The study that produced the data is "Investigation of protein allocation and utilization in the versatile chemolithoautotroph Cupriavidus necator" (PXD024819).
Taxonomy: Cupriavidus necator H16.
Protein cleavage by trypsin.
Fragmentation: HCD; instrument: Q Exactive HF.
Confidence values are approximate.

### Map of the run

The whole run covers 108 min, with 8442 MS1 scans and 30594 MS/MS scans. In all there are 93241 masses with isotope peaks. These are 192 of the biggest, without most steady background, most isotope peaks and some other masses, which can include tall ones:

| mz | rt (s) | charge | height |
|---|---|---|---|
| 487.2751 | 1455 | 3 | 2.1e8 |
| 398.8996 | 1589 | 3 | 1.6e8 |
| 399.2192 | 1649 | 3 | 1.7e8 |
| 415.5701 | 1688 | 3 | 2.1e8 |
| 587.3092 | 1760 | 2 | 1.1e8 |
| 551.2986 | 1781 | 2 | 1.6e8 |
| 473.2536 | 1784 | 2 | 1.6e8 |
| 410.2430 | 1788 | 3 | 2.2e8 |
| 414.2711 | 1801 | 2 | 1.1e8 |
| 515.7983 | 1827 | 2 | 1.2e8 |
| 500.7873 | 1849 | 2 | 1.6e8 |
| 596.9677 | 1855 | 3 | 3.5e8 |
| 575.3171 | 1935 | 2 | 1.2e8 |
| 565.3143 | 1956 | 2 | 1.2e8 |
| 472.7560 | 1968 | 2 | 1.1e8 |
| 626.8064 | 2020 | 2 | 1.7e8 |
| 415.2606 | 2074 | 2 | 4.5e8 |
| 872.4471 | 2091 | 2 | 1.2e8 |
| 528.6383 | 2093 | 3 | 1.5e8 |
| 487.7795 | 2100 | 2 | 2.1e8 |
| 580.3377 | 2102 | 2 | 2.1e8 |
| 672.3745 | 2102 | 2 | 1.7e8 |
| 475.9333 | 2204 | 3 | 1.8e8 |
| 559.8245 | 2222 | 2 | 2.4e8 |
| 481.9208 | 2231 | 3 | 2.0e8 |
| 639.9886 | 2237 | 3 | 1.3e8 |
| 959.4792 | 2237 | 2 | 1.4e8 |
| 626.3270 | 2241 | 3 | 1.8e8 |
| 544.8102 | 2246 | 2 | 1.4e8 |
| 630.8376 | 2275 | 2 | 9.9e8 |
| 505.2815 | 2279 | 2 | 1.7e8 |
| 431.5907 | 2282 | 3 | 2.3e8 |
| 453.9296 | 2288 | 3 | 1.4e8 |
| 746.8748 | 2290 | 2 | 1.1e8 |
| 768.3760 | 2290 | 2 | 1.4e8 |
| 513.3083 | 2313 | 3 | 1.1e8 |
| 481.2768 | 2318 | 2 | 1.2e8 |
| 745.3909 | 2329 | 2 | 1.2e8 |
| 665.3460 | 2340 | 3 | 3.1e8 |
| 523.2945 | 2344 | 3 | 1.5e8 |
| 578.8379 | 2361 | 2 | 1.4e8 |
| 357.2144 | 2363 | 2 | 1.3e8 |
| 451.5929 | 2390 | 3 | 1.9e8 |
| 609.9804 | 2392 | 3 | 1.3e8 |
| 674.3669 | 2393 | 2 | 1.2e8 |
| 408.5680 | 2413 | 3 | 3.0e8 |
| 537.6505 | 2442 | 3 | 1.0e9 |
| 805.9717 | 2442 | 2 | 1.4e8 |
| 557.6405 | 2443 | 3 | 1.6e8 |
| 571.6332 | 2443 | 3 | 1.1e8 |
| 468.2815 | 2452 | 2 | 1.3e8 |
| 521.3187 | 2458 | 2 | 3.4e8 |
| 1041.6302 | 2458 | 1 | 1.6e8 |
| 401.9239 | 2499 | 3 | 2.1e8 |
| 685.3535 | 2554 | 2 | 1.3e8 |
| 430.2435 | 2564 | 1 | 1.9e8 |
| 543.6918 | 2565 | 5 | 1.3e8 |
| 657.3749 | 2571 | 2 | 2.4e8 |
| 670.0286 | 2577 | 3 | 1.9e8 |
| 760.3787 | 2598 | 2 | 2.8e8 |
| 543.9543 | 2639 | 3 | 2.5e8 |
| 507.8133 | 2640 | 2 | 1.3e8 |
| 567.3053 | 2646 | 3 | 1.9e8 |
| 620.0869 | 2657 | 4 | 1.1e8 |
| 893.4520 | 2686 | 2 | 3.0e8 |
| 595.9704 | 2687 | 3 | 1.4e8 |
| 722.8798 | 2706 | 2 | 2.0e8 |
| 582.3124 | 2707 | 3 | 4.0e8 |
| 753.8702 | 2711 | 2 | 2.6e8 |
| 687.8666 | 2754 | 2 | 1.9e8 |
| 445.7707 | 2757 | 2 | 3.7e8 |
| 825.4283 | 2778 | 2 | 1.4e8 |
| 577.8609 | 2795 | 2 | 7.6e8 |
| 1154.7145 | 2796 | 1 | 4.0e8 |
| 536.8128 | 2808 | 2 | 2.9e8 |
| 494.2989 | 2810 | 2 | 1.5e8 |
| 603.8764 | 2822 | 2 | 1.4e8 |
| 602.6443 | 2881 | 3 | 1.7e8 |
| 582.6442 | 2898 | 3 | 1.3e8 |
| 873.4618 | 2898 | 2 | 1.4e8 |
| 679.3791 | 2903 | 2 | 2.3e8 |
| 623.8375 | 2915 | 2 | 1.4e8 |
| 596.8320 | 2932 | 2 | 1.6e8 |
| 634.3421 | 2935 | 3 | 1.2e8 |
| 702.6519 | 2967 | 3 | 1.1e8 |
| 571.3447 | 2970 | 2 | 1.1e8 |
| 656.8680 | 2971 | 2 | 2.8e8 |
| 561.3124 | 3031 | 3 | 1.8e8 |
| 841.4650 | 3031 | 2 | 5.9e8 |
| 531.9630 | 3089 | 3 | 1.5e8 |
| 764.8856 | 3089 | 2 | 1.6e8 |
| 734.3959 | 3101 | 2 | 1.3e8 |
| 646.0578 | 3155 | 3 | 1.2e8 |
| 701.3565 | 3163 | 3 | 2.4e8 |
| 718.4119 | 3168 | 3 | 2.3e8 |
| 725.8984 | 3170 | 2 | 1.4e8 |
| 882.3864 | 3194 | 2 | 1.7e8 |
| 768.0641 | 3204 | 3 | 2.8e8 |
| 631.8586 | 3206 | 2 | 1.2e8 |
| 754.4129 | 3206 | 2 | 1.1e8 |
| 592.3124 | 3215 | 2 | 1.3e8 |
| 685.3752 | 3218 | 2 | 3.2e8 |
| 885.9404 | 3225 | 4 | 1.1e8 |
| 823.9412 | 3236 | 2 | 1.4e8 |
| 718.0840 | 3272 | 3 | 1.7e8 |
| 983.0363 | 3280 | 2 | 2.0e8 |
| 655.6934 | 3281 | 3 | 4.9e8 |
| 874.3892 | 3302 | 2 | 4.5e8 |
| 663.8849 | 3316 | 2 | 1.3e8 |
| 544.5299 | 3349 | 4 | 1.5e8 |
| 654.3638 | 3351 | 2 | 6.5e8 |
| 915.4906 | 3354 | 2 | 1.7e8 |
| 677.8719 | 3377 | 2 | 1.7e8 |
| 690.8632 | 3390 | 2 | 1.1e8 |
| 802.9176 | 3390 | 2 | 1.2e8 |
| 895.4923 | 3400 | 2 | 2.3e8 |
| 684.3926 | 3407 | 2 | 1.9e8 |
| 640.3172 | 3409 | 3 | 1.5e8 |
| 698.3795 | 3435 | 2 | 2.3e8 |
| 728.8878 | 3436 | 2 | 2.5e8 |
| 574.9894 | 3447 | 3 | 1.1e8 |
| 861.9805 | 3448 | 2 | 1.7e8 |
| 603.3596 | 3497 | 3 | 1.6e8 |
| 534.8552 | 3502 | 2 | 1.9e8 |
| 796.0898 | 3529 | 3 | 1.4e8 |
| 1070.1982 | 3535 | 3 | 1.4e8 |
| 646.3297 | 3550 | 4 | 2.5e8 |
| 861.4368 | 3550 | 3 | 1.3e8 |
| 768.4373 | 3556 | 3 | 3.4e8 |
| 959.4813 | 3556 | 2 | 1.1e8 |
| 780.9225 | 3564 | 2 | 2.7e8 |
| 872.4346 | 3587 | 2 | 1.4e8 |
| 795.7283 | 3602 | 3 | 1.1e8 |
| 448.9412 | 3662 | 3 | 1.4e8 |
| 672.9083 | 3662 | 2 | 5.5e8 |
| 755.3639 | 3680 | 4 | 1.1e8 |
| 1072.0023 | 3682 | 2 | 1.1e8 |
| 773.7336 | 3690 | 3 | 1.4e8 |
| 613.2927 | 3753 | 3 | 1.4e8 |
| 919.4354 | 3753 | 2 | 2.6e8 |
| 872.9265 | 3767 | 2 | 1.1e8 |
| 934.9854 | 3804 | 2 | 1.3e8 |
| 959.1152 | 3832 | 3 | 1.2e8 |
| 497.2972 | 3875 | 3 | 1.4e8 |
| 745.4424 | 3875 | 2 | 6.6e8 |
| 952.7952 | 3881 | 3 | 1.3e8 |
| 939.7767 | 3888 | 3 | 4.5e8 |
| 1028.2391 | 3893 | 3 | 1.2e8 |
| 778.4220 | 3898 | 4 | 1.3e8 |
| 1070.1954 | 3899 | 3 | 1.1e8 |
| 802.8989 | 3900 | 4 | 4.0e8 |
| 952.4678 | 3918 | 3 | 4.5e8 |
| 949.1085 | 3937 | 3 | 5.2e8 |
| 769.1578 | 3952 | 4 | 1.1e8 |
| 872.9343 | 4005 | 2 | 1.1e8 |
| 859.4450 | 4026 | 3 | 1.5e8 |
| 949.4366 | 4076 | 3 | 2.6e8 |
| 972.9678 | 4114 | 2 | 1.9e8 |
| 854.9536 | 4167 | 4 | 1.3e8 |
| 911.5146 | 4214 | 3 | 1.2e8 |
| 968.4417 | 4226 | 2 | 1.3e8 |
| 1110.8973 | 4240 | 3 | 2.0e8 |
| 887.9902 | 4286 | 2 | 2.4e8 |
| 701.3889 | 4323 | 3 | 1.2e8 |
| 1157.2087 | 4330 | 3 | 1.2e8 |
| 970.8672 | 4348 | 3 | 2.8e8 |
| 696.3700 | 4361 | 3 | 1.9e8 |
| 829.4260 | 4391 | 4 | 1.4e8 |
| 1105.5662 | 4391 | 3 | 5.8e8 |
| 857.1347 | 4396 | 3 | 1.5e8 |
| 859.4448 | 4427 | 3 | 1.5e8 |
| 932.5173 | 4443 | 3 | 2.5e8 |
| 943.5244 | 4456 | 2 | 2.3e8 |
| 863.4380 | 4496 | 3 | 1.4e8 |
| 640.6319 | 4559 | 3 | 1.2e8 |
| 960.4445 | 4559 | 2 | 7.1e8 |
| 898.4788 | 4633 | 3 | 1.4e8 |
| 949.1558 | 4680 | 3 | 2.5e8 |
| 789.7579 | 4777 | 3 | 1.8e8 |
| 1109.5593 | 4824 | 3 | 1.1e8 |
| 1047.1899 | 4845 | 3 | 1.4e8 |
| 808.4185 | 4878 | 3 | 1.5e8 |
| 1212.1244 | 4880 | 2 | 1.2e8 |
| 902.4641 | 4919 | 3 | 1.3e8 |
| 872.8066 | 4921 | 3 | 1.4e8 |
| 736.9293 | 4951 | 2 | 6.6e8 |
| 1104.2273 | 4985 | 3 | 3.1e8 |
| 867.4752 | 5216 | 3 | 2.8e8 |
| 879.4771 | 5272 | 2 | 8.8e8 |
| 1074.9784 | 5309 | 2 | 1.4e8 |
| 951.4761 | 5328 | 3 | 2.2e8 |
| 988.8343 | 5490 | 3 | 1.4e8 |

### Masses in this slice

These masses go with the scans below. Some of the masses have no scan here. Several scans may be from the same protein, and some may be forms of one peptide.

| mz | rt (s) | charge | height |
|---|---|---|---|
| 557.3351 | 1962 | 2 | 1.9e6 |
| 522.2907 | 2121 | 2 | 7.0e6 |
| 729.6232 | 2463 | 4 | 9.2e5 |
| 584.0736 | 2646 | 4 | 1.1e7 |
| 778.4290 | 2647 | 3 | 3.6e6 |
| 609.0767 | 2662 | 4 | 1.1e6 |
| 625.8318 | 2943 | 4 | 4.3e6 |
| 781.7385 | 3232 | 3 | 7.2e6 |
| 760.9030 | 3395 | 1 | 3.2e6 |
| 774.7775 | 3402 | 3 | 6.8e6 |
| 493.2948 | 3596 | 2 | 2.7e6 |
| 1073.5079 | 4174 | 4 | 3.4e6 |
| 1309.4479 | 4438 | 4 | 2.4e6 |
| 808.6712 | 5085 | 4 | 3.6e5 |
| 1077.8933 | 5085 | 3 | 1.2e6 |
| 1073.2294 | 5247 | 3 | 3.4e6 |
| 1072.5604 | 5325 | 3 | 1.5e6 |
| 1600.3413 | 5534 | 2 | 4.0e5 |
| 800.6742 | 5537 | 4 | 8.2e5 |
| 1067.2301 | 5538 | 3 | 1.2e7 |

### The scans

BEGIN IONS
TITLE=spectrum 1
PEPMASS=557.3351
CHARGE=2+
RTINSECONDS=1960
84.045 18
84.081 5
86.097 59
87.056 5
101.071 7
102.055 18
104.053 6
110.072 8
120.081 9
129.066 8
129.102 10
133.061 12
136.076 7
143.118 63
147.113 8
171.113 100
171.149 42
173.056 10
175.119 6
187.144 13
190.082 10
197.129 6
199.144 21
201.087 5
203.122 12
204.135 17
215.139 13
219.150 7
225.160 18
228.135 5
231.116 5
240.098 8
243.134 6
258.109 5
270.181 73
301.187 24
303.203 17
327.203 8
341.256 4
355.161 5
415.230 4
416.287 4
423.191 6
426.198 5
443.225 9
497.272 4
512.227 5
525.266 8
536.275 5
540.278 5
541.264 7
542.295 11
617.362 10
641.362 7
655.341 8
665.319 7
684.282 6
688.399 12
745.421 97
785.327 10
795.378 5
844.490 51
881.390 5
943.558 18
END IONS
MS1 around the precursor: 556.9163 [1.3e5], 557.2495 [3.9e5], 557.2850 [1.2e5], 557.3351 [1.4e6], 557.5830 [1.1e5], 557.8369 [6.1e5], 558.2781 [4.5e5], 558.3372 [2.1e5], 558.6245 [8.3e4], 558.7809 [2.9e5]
What each peak is: b2 at 171.113; y8 at 745.421; b3 at 270.181; a2 at 143.118; immonium L/I at 86.097; y9 at 844.490; VV-CO internal at 171.149; VV internal at 199.144; y10 at 943.558; y3 at 303.203; y2 at 204.135; y7 at 688.399; y6 at 617.362; y1-H2O at 129.102; y1 at 147.113; NIV internal at 327.203; GA internal at 129.066; GA-CO internal at 101.071; immonium K-NH3 at 84.081; NI internal at 228.135; immonium N at 87.056; y4 at 416.287
Top hit: AVVVGASNIVGK (99%)

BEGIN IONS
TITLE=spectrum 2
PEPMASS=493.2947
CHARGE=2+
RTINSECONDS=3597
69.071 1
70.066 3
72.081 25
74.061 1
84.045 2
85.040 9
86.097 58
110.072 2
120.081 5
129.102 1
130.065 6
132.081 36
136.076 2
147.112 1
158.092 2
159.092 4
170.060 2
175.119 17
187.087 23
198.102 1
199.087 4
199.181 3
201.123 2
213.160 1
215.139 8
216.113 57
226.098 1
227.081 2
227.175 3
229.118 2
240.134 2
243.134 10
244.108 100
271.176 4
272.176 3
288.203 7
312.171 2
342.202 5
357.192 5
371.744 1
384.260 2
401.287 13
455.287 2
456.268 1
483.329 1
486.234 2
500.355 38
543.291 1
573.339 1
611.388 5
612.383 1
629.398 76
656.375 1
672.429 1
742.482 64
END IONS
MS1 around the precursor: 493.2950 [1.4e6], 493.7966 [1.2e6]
What each peak is: b2 at 244.108; y5 at 629.398; y6 at 742.482; immonium L/I at 86.097; a2 at 216.113; y4 at 500.355; immonium V at 72.081; y1 at 175.119; y3 at 401.287; IE internal at 243.134; IE-CO internal at 215.139; y2 at 288.203; y5-H2O at 611.388; IEV internal at 342.202; b3 at 357.192; y2-NH3 at 271.176; immonium W at 159.092; LL-CO internal at 199.181; LL internal at 227.175; y3-NH3 at 384.260; EV internal at 229.118; y1-NH3 at 158.092; IEVL internal at 455.287; b4 at 486.234; EV-CO internal at 201.123; immonium E-H2O at 84.045; b2-H2O at 226.098; y7-NH3(2+) at 456.268; VL internal at 213.160; y6(2+) at 371.744; y4-NH3 at 483.329
Top hit: GWIEVLLR (99%)

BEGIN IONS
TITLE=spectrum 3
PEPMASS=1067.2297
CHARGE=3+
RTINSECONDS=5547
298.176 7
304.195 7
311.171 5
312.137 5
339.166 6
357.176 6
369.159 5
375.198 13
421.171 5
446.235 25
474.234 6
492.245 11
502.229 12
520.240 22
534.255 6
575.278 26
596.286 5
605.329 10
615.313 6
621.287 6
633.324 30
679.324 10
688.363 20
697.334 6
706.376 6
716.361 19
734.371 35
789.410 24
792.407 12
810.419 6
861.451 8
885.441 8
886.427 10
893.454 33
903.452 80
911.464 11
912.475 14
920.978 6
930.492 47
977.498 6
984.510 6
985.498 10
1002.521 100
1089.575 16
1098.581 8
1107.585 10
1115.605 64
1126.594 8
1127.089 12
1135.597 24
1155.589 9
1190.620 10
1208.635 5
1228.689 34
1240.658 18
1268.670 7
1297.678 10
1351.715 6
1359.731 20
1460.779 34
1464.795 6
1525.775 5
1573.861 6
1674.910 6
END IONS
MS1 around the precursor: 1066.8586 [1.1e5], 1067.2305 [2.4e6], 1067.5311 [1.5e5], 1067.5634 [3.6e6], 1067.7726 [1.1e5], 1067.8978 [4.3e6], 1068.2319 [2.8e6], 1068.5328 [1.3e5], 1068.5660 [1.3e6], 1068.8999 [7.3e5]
What each peak is: y9 at 1002.521; y8 at 903.452; y10 at 1115.605; b9 at 930.492; b7 at 734.371; y13 at 1460.779; y11 at 1228.689; b6 at 633.324; y5 at 575.278; y4 at 446.235; y22(2+) at 1135.597; y7 at 789.410; b5 at 520.240; y12 at 1359.731; y6 at 688.363; b7-H2O at 716.361; b13 at 1240.658; b9-H2O at 912.475; y3 at 375.198; y22-NH3(2+) at 1127.089; b5-H2O at 502.229; a5 at 492.245; y8-NH3 at 886.427; b14 at 1297.678; y9-NH3 at 985.498; a6 at 605.329; y10-NH3 at 1098.581; y8-H2O at 885.441; y22-H2O(2+) at 1126.594; TPV internal at 298.176; y14 at 1573.861; b6-H2O at 615.313; y9-H2O at 984.510; b4-H2O at 339.166; a7 at 706.376; y15 at 1674.910; b4 at 357.176; VPGG internal at 311.171; b16 at 1525.775
Top hit: EVAGYITPVPGGVGPMTITMLLVNTLEAAER (99%)

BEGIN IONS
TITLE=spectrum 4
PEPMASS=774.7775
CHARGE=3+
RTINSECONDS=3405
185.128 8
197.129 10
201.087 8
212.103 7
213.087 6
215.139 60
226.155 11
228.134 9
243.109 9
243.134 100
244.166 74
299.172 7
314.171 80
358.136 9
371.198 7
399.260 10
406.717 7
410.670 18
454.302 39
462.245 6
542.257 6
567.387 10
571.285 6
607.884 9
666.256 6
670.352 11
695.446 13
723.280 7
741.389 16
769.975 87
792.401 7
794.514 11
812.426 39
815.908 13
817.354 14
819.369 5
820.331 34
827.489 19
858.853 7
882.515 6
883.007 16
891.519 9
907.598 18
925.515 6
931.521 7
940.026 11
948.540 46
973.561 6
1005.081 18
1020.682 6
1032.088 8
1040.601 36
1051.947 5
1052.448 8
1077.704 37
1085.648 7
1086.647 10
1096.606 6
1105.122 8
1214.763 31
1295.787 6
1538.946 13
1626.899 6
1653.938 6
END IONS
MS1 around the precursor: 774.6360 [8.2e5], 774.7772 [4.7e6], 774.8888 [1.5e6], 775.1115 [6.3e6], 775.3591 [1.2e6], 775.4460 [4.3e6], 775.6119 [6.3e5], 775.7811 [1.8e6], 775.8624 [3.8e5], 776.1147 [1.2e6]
What each peak is: b2 at 243.134; y14(2+) at 769.975; b3 at 314.171; y2 at 244.166; a2 at 215.139; y17(2+) at 948.540; y4 at 454.302; y10 at 1077.704; y19(2+) at 1040.601; y11 at 1214.763; y15(2+) at 827.489; y18(2+) at 1005.081; y8 at 907.598; y16-NH3(2+) at 883.007; y14 at 1538.946; y6 at 695.446; y2-H2O at 226.155; y7 at 794.514; y17-NH3(2+) at 940.026; y5 at 567.387; y16(2+) at 891.519; y11(2+) at 607.884; NQ internal at 243.109; NQD internal at 358.136; LN internal at 228.134; AL internal at 185.128; y19-NH3(2+) at 1032.088; EA internal at 201.087; y20(2+) at 1105.122; PN internal at 212.103; ALN internal at 299.172; y20-NH3(2+) at 1096.606; PNIH internal at 462.245; y9 at 1020.682; DP internal at 213.087; y16-H2O(2+) at 882.515
Top hit: IEALNQDPNIHGILVQLPLPK (99%)

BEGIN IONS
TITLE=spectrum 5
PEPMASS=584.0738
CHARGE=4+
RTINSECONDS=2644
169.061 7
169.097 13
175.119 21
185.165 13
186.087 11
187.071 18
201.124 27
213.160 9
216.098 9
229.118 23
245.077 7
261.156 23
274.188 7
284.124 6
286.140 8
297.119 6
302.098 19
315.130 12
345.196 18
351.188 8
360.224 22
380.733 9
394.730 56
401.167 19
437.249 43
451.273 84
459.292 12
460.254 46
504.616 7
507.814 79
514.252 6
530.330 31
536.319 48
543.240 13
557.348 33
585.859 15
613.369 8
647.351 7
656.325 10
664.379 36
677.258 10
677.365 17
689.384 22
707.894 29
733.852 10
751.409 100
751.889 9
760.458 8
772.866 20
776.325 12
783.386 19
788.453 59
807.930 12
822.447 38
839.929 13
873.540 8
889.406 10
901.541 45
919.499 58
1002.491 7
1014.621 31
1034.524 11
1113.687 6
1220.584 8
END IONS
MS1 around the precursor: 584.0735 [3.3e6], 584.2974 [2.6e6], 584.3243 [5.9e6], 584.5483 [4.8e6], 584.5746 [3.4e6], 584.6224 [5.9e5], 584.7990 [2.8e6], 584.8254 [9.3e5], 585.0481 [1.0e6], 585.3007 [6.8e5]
What each peak is: y6 at 751.409; b9(2+) at 451.273; b10(2+) at 507.814; b8 at 788.453; y8 at 919.499; b8(2+) at 394.730; y4 at 536.319; y8(2+) at 460.254; b9 at 901.541; y3 at 437.249; y7 at 822.447; y5 at 664.379; b11(2+) at 557.348; b10 at 1014.621; b14(2+) at 707.894; b7 at 689.384; y1 at 175.119; GED internal at 302.098; VGED internal at 401.167; GE internal at 187.071; b7(2+) at 345.196; b12(2+) at 585.859; PA internal at 169.097; VI-CO internal at 185.165; y9 at 1034.524; SQ internal at 216.098; VI internal at 213.160; a8 at 760.458; b3 at 351.188; y11 at 1220.584; a9 at 873.540; GE-H2O internal at 169.061; b15(3+) at 504.616; y5-NH3 at 647.351; y2 at 274.188; ED internal at 245.077; b11 at 1113.687; DPA internal at 284.124
Top hit: GHRPGLAVILVGEDPASQVYVR (99%)
Probably mixed in: VEGQELLVM[Oxidation]REEDIM[Oxidation]AVVNK, 4+, precursor 584.30. Ions: b2 at 229.118; y2 at 261.156; b3 at 286.140; y3 at 360.224; y4 at 459.292; y5 at 530.330; b5 at 543.240; b6 at 656.325; y6 at 677.365

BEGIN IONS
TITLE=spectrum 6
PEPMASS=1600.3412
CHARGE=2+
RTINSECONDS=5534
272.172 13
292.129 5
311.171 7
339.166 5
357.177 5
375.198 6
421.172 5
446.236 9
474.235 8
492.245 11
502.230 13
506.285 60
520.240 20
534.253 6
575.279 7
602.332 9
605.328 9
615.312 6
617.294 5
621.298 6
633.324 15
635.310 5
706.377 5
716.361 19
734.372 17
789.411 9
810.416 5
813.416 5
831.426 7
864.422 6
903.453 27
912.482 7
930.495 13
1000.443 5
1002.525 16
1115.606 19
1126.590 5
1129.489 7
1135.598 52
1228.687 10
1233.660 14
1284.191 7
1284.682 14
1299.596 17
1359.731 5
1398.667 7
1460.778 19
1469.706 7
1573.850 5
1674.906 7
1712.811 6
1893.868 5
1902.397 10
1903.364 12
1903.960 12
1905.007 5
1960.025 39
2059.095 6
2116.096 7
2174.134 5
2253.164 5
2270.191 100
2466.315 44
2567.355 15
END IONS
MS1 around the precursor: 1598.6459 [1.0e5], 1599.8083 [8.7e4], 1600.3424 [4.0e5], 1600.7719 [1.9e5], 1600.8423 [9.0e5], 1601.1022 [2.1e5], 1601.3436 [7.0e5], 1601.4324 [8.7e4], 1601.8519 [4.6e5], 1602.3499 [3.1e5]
Same neutral mass as scan 3, at another charge and at about the same time. Shared peaks include that scan's y9, y10, y11, y12, y13, y14, y15 and y22(2+).
What each peak is: y22 at 2270.191; y22(2+) at 1135.598; y24 at 2466.315; y18 at 1960.025; y8 at 903.453; b5 at 520.240; y10 at 1115.606; b7-H2O at 716.361; y13 at 1460.778; b7 at 734.372; y9 at 1002.525; b6 at 633.324; y25 at 2567.355; y24(2+) at 1233.660; y25(2+) isotope at 1284.682; b5-H2O at 502.230; b9 at 930.495; a5 at 492.245; y11 at 1228.687; y4 at 446.236; a6 at 605.328; y7 at 789.411; y25(2+) at 1284.191; y5 at 575.279; b9-H2O at 912.482; b8 at 831.426; VPGG internal at 311.171; y15 at 1674.906; y3 at 375.198; b6-H2O at 615.312; y19 at 2059.095; b8-H2O at 813.416; y12 at 1359.731; y22-NH3 at 2253.164; y22-H2O(2+) at 1126.590; AGY internal at 292.129; b4 at 357.177; y14 at 1573.850; a7 at 706.377; b4-H2O at 339.166
Top hit: EVAGYITPVPGGVGPMTITMLLVNTLEAAER (99%)

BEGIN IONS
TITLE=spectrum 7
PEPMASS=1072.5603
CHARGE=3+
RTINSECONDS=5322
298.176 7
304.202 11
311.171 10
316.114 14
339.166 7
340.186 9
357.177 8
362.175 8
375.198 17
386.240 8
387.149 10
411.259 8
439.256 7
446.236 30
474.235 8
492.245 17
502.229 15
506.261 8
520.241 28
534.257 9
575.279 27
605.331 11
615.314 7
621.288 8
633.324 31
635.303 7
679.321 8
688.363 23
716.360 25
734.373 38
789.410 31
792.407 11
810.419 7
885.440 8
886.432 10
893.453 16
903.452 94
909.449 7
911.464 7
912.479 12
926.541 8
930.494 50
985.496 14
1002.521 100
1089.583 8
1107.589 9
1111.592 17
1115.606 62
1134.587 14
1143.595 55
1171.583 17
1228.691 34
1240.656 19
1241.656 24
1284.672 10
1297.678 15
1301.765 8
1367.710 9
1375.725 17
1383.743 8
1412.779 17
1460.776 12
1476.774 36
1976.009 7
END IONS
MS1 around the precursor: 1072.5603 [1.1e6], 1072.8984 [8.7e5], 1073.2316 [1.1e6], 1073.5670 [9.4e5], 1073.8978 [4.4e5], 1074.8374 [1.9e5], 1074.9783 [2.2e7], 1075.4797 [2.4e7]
Relative to scan 6, the neutral mass is about 15.99 Da heavier. Shared peaks include that scan's y3, y4, y5, y7, y8, y9, y10 and y11. Shifted by that mass, divided by the ion's charge: that scan's y12 to 1375.725, y13 to 1476.774, y18 to 1976.009, y22(2+) to 1143.595, y24(2+) to 1241.656.
What each peak is: y9 at 1002.521; y8 at 903.452; y10 at 1115.606; y22(2+) at 1143.595; b9 at 930.494; b7 at 734.373; y13 at 1476.774; y11 at 1228.691; b6 at 633.324; y7 at 789.410; y4 at 446.236; b5 at 520.241; y5 at 575.279; b7-H2O at 716.360; y24(2+) at 1241.656; y6 at 688.363; b13 at 1240.656; y22-CH4SO(2+) at 1111.592; a5 at 492.245; y13-CH4SO at 1412.779; y3 at 375.198; y12 at 1375.725; b14 at 1297.678; b5-H2O at 502.229; y22-H2O(2+) at 1134.587; y9-NH3 at 985.496; b9-H2O at 912.479; a6 at 605.331; VPGG internal at 311.171; y8-NH3 at 886.432; ITM[Oxidation] internal at 362.175; y8-H2O at 885.440; ITPV internal at 411.259; b4 at 357.177; TPV internal at 298.176; b4-H2O at 339.166; y18 at 1976.009; b6-H2O at 615.314
Top hit: EVAGYITPVPGGVGPMTITM[Oxidation]LLVNTLEAAER (98%)

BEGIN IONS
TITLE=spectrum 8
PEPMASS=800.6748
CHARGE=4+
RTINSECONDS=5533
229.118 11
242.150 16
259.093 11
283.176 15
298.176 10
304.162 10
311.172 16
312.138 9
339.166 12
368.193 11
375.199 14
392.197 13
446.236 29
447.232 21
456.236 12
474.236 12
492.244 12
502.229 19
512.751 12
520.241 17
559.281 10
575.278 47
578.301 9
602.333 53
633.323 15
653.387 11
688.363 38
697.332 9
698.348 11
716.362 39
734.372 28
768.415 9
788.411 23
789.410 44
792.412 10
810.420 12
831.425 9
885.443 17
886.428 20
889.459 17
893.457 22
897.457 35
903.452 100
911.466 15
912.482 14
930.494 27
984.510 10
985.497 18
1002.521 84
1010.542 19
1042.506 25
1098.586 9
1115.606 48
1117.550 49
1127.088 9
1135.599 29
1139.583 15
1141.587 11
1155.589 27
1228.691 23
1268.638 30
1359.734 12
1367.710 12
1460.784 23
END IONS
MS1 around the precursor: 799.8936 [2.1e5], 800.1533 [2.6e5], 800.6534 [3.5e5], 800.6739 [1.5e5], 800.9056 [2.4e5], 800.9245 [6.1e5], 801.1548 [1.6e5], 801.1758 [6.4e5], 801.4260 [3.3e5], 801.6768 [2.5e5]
Same neutral mass as scan 6, in a different charge state and at about the same time. The peaks in common include that scan's y7, y8, y9, y10, y11, y12, y13 and y22(2+).
What each peak is: y8 at 903.452; y9 at 1002.521; y10 at 1115.606; y5 at 575.278; y7 at 789.410; b7-H2O at 716.362; y6 at 688.363; y22(2+) at 1135.599; y4 at 446.236; b7 at 734.372; b9 at 930.494; y11 at 1228.691; y13 at 1460.784; y8-NH3 at 886.428; b5-H2O at 502.229; y9-NH3 at 985.497; b5 at 520.241; y8-H2O at 885.443; VPGG internal at 311.172; b6 at 633.323; y3 at 375.199; b9-H2O at 912.482; b4-H2O at 339.166; a5 at 492.244; y12 at 1359.734; b12 at 1141.587; b2 at 229.118; PGGVG internal at 368.193; TPV internal at 298.176; y9-H2O at 984.510; y2 at 304.162; y22-NH3(2+) at 1127.088; b8 at 831.425; y30(4+) at 768.415; y10-NH3 at 1098.586
Top hit: EVAGYITPVPGGVGPMTITMLLVNTLEAAER (99%)

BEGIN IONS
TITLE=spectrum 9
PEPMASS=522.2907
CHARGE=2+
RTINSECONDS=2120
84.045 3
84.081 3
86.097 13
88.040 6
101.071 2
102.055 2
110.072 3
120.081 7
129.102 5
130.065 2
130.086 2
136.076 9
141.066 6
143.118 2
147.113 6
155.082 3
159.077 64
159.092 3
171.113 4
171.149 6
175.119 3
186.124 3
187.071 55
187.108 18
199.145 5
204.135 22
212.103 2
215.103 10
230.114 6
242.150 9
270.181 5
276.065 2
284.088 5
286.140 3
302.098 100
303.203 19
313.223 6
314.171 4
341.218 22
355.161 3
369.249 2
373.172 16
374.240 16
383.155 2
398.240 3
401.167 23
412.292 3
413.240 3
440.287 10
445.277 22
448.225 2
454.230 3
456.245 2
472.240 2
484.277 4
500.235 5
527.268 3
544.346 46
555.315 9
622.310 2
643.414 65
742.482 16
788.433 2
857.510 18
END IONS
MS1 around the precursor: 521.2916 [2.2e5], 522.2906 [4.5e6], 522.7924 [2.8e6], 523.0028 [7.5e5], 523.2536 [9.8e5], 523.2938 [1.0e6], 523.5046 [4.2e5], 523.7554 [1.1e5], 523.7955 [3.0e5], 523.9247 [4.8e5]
What each peak is: b3 at 302.098; y7 at 643.414; a2 at 159.077; b2 at 187.071; y6 at 544.346; b4 at 401.167; y5 at 445.277; y2 at 204.135; VVAA internal at 341.218; y3 at 303.203; y9 at 857.510; y2-NH3 at 187.108; y8 at 742.482; a4 at 373.172; y4 at 374.240; DV internal at 215.103; VAA internal at 242.150; a1 at 88.040; y1 at 147.113; VV-CO internal at 171.149; VV internal at 199.145; b3-H2O at 284.088; b5 at 500.235; y1-H2O at 129.102; VVA internal at 270.181; DVV internal at 314.171; VA internal at 171.113; y2-H2O at 186.124; immonium K-NH3 at 84.081; DVVV internal at 413.240; ADV internal at 286.140; VA-CO internal at 143.118; y1-NH3 at 130.086; VVVA internal at 369.249; b4-H2O at 383.155; a5 at 472.240
Top hit: DADVVVAAVGK (99%)

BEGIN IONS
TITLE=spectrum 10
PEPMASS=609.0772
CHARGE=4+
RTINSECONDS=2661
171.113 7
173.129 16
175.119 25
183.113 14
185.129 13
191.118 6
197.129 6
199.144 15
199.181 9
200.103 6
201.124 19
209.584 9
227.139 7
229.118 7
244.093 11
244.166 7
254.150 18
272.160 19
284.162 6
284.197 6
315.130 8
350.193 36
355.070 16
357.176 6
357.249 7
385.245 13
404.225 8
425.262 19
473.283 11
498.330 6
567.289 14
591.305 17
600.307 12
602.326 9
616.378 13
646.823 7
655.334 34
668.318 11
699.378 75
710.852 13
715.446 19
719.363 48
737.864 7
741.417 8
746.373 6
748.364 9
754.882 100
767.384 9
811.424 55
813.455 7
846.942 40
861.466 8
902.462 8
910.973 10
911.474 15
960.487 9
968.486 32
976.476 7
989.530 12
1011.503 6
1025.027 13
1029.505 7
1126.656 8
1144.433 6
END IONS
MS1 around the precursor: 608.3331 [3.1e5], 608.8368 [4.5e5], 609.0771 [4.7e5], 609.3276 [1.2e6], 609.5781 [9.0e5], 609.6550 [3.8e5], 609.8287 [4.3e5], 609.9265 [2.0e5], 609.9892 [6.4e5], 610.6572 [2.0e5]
What each peak is: y13(2+) at 754.882; y14(2+) at 811.424; y12(2+) at 719.363; y15(2+) at 846.942; y11(2+) at 655.334; y17(2+) at 968.486; y1 at 175.119; b3 at 272.160; b2 at 201.124; y3 at 425.262; b3-H2O at 254.150; y10(2+) at 591.305; a2 at 173.129; y16(2+) isotope at 911.474; b2-H2O at 183.113; AL internal at 185.129; y12-NH3(2+) at 710.852; b4 at 385.245; y18(2+) at 1025.027; DQ internal at 244.093; y16(2+) at 910.973; b7 at 741.417; DQA internal at 315.130; y16-NH3(2+) at 902.462; LD internal at 229.118; a4 at 357.249; a3 at 244.166; y11-NH3(2+) at 646.823; y13-NH3(2+) at 746.373; QA internal at 200.103; LDQ internal at 357.176; b5 at 498.330
Top hit: LSALLDQALAQQAERGEVDLHR (99%)
Probably mixed in: VALLETGDTEVPEVQAR, 3+, precursor 609.65. Ions: b2 at 171.113; b3 at 284.197; y4 at 473.283; y5 at 602.326; y6 at 699.378; b10 at 1029.505

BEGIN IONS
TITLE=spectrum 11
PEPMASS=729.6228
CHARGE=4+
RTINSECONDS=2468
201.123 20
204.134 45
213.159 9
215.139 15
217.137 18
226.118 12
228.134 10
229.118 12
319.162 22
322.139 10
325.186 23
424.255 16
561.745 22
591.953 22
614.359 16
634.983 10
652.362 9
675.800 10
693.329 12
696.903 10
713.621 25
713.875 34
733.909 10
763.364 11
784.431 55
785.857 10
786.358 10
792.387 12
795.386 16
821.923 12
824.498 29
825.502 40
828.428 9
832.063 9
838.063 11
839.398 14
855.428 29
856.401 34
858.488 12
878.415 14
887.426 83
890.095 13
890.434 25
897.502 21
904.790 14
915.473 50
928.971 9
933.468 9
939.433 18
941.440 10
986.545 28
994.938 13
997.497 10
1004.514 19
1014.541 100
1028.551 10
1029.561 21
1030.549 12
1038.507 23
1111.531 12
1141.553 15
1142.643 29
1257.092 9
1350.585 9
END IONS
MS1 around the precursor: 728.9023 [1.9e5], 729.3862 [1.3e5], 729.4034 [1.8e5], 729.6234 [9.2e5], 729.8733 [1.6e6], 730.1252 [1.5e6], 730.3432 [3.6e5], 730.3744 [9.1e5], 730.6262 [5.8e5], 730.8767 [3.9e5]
What each peak is: b9 at 1014.541; y17(2+) at 887.426; b7 at 784.431; b8 at 915.473; y2 at 204.134; p-CH4SO(4+) isotope at 713.875; y17-CH4SO(2+) at 855.428; b10 at 1142.643; a9 at 986.545; p-CH4SO(4+) at 713.621; PGAV internal at 325.186; y10(2+) at 561.745; y17(3+) at 591.953; y3 at 319.162; b17(2+) at 897.502; ID-CO internal at 201.123; PGAVV internal at 424.255; IT internal at 215.139; b25(3+) at 904.790; y17-H2O(2+) at 878.415; ID internal at 229.118; PGA internal at 226.118; b14(2+) at 733.909; NL internal at 228.134; y12(2+) at 675.800; y12 at 1350.585; VI internal at 213.159
Top hit: RNLITADMVKPGAVVIDVGM[Oxidation]NRDDN[Deamidated]GK (90%)

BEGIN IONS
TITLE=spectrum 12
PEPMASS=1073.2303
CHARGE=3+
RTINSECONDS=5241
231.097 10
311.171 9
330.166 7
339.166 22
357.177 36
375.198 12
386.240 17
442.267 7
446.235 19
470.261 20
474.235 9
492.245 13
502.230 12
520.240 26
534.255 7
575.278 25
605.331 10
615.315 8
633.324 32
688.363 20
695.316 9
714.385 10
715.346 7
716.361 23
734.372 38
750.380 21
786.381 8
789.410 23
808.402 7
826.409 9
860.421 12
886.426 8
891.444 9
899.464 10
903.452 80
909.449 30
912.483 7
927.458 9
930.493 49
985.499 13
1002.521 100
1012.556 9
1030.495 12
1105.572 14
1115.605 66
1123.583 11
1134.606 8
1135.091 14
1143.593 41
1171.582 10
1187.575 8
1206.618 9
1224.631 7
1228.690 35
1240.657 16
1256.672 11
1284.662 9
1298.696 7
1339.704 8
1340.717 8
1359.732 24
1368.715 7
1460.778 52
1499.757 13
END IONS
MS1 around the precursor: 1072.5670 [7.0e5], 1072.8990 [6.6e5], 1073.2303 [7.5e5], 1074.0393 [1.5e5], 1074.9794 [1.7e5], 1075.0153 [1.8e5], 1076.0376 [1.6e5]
What each peak is: y9 at 1002.521; y8 at 903.452; y10 at 1115.605; y13 at 1460.778; b9 at 930.493; y22(2+) at 1143.593; b7 at 734.372; b4 at 357.177; y11 at 1228.690; b6 at 633.324; b5 at 520.240; y5 at 575.278; y12 at 1359.732; y7 at 789.410; b7-H2O at 716.361; b4-H2O at 339.166; y6 at 688.363; y4 at 446.235; b13 at 1240.657; y22-NH3(2+) at 1135.091; y9-NH3 at 985.499; a5 at 492.245; y3 at 375.198; b5-H2O at 502.230; b12-H2O at 1123.583; a6 at 605.331; VPGG internal at 311.171; b6-H2O at 615.315; y8-NH3 at 886.426; y26-H2O(2+) at 1339.704; b9-H2O at 912.483
Top hit: EVAGYITPVPGGVGPM[Oxidation]TITMLLVNTLEAAER with an M+2 precursor (98%)

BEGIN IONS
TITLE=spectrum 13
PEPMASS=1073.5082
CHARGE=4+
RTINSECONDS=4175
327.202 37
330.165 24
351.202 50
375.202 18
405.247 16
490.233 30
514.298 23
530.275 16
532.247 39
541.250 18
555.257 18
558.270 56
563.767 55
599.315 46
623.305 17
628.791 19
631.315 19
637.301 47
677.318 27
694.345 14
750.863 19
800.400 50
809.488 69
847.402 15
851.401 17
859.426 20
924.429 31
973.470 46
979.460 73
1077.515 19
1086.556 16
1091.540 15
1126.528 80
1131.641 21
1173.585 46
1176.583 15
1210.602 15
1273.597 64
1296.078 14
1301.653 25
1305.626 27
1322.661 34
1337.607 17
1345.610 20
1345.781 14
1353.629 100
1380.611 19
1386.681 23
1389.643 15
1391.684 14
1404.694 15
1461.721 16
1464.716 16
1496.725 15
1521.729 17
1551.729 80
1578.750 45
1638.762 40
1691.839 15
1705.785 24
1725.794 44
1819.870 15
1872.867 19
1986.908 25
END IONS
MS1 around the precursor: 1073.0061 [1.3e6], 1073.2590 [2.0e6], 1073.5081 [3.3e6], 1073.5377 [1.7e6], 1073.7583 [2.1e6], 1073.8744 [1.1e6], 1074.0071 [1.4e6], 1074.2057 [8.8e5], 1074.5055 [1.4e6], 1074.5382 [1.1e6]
What each peak is: no assignments
Top hit: no confident match

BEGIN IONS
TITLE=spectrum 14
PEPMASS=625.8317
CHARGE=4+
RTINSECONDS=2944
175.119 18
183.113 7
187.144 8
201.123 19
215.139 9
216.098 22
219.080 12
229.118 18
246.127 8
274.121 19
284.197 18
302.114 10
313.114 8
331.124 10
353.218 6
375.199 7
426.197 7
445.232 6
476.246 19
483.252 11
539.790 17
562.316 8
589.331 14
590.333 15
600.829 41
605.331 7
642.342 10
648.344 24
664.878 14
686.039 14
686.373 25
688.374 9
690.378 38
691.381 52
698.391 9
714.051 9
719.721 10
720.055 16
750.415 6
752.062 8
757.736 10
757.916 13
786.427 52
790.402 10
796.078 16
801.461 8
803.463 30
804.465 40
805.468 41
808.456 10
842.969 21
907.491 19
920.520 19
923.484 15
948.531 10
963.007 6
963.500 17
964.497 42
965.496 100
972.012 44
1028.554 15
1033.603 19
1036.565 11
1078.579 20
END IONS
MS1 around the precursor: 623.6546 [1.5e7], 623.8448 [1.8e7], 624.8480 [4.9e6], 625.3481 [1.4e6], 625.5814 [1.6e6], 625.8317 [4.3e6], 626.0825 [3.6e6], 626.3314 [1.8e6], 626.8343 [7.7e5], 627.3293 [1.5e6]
What each peak is: y14(2+) at 786.427; y17(2+) at 972.012; y11(2+) at 600.829; y18(3+) isotope at 686.373; y17(3+) at 648.344; y15(2+) at 842.969; y16(2+) at 907.491; a2 at 201.123; y1 at 175.119; b2 at 229.118; y17-NH3(2+) at 963.500; y21(3+) at 796.078; y19(3+) isotope at 720.055; y18(2+) at 1028.554; y12(2+) at 664.878; y18(3+) at 686.039; y13(2+) at 757.916; y20(3+) at 757.736; DNT internal at 331.124; y19(3+) at 719.721; y6-NH3 at 698.391; DNT-H2O internal at 313.114; y15(3+) at 562.316; b4-H2O at 426.197; y16(3+) at 605.331; y17-H2O(2+) at 963.007
Top hit: IDNTIEELGWKPGISMEAALRR with an M+1 precursor (99%)

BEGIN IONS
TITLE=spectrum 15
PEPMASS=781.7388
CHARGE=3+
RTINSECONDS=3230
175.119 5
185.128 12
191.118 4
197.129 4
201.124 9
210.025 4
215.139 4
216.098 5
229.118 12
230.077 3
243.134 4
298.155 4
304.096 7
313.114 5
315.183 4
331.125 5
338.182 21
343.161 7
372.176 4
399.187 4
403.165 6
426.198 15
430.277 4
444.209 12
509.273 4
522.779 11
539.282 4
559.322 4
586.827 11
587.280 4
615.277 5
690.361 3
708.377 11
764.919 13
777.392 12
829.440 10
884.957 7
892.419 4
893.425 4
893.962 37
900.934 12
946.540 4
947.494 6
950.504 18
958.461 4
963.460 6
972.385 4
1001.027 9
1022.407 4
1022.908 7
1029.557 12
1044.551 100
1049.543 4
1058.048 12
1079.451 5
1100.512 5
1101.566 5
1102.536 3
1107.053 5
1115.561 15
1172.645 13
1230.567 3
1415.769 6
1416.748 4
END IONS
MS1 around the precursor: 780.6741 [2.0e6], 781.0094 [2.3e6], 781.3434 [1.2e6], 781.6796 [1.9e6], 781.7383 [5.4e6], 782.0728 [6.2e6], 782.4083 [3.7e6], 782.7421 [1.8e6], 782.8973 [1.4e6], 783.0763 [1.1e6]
What each peak is: y10 at 1044.551; y16(2+) at 893.962; y17(2+) at 950.504; b4-H2O at 426.198; y20(2+) at 1115.561; y11 at 1172.645; y14(2+) at 764.919; b2 at 229.118; y7 at 777.392; b4 at 444.209; AL internal at 185.128; y19(2+) at 1058.048; y11(2+) at 586.827; y10(2+) at 522.779; y13(2+) at 708.377; y15(2+) at 829.440; a2 at 201.124; y18(2+) at 1001.027; b3 at 343.161; y16-H2O(2+) at 884.957; y9 at 947.494; MEAA internal at 403.165; DNT-H2O internal at 313.114; DNT internal at 331.125; y1 at 175.119; NT internal at 216.098; PGISME internal at 615.277; y20-NH3(2+) at 1107.053; y4 at 430.277; IE internal at 243.134; y5 at 559.322; TI internal at 215.139; b5-H2O at 539.282; WK internal at 315.183; TI-H2O internal at 197.129; IEE internal at 372.176; y19-NH3(2+) at 1049.543; y6 at 690.361; DN internal at 230.077
Top hit: IDNTIEELGWKPGISMEAALR (99%)

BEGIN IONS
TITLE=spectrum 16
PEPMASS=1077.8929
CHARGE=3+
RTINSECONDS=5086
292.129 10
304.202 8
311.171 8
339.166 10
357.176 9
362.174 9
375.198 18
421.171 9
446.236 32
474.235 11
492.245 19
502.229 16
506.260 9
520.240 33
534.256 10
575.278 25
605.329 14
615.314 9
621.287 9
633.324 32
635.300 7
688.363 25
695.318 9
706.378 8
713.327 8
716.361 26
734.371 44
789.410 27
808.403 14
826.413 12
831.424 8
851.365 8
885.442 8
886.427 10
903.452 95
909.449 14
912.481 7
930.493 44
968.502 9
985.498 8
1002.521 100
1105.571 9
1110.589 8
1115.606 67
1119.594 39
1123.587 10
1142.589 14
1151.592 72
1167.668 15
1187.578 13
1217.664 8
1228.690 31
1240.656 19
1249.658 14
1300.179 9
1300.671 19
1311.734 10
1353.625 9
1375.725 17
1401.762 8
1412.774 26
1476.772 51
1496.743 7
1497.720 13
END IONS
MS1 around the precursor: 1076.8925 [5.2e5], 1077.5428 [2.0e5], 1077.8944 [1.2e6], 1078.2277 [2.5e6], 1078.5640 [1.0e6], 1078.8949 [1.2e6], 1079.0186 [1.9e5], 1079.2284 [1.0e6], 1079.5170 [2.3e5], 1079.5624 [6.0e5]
Compared with scan 7, this peptide measures about 16.00 Da heavier. Recurring here: scan 7's y6, y7, y8, y9, y10, y11, y12 and y13. Moved by the same mass, divided by the ion's charge: scan 7's y22(2+) to 1151.592, y24(2+) to 1249.658.
What each peak is: y9 at 1002.521; y8 at 903.452; y22(2+) at 1151.592; y10 at 1115.606; y13 at 1476.772; b9 at 930.493; b7 at 734.371; y22-CH4SO(2+) at 1119.594; b5 at 520.240; b6 at 633.324; y4 at 446.236; y11 at 1228.690; y7 at 789.410; b7-H2O at 716.361; y13-CH4SO at 1412.774; y5 at 575.278; y6 at 688.363; y25(2+) isotope at 1300.671; a5 at 492.245; b13 at 1240.656; y3 at 375.198; y12 at 1375.725; b5-H2O at 502.229; y24(2+) at 1249.658; y22-H2O(2+) at 1142.589; a6 at 605.329; AGY internal at 292.129; y12-CH4SO at 1311.734; b4-H2O at 339.166; y8-NH3 at 886.427; b12-H2O at 1123.587; b6-H2O at 615.314; b4 at 357.176; y25(2+) at 1300.179; M[Oxidation]TI internal at 362.174; y8-H2O at 885.442; VPGG internal at 311.171; y9-NH3 at 985.498; b8 at 831.424; a7 at 706.378; b9-H2O at 912.481
Top hit: EVAGYITPVPGGVGPM[Oxidation]TITM[Oxidation]LLVNTLEAAER (99%)

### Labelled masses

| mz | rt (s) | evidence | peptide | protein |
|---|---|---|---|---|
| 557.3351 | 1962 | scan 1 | AVVVGASNIVGK | folD |
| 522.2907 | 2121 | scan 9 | DADVVVAAVGK | folD |
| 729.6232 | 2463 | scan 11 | RNLITADMVKPGAVVIDVGM[Oxidation]NRDDN[Deamidated]GK | folD |
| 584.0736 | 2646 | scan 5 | GHRPGLAVILVGEDPASQVYVR | folD |
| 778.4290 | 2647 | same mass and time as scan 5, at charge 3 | GHRPGLAVILVGEDPASQVYVR | folD |
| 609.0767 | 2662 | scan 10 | LSALLDQALAQQAERGEVDLHR | selU |
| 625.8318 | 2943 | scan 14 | IDNTIEELGWKPGISMEAALRR with an M+1 precursor | a variant or close relative of Bifunctional UDP-4-keto-pentose/UDP-xylose synthase (Q0KBR1) |
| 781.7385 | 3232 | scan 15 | IDNTIEELGWKPGISMEAALR | a variant or close relative of Bifunctional UDP-4-keto-pentose/UDP-xylose synthase (Q0KBR1) |
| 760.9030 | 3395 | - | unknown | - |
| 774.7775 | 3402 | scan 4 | IEALNQDPNIHGILVQLPLPK | folD |
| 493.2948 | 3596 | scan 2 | GWIEVLLR | selU |
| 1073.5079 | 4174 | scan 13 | unknown | - |
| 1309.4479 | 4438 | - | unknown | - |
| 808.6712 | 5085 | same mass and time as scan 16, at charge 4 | EVAGYITPVPGGVGPM[Oxidation]TITM[Oxidation]LLVNTLEAAER | folD |
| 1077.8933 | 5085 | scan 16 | EVAGYITPVPGGVGPM[Oxidation]TITM[Oxidation]LLVNTLEAAER | folD |
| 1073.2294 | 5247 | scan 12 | EVAGYITPVPGGVGPM[Oxidation]TITMLLVNTLEAAER with an M+2 precursor | folD |
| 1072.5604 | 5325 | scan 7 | EVAGYITPVPGGVGPMTITM[Oxidation]LLVNTLEAAER | folD |
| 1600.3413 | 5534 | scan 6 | EVAGYITPVPGGVGPMTITMLLVNTLEAAER | folD |
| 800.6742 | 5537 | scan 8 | EVAGYITPVPGGVGPMTITMLLVNTLEAAER | folD |
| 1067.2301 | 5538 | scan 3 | EVAGYITPVPGGVGPMTITMLLVNTLEAAER | folD |

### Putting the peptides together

- Scans 1, 3, 4, 5, 6, 7, 8, 9, 11, 12 and 16: 6 peptides of Bifunctional protein FolD (folD, Q0KBW5). These scans cover residues 30-51, 82-102, 161-172, 201-238 and 250-280 of its 283 residues.
- Scans 2 and 10: 2 peptides of tRNA 2-selenouridine synthase (selU, Q0KEU1). These scans cover residues 299-328 of its 367 residues.
- Scans 14 and 15: 2 peptides of Bifunctional UDP-4-keto-pentose/UDP-xylose synthase (H16_A1425, Q0KBR1) or of its close relatives.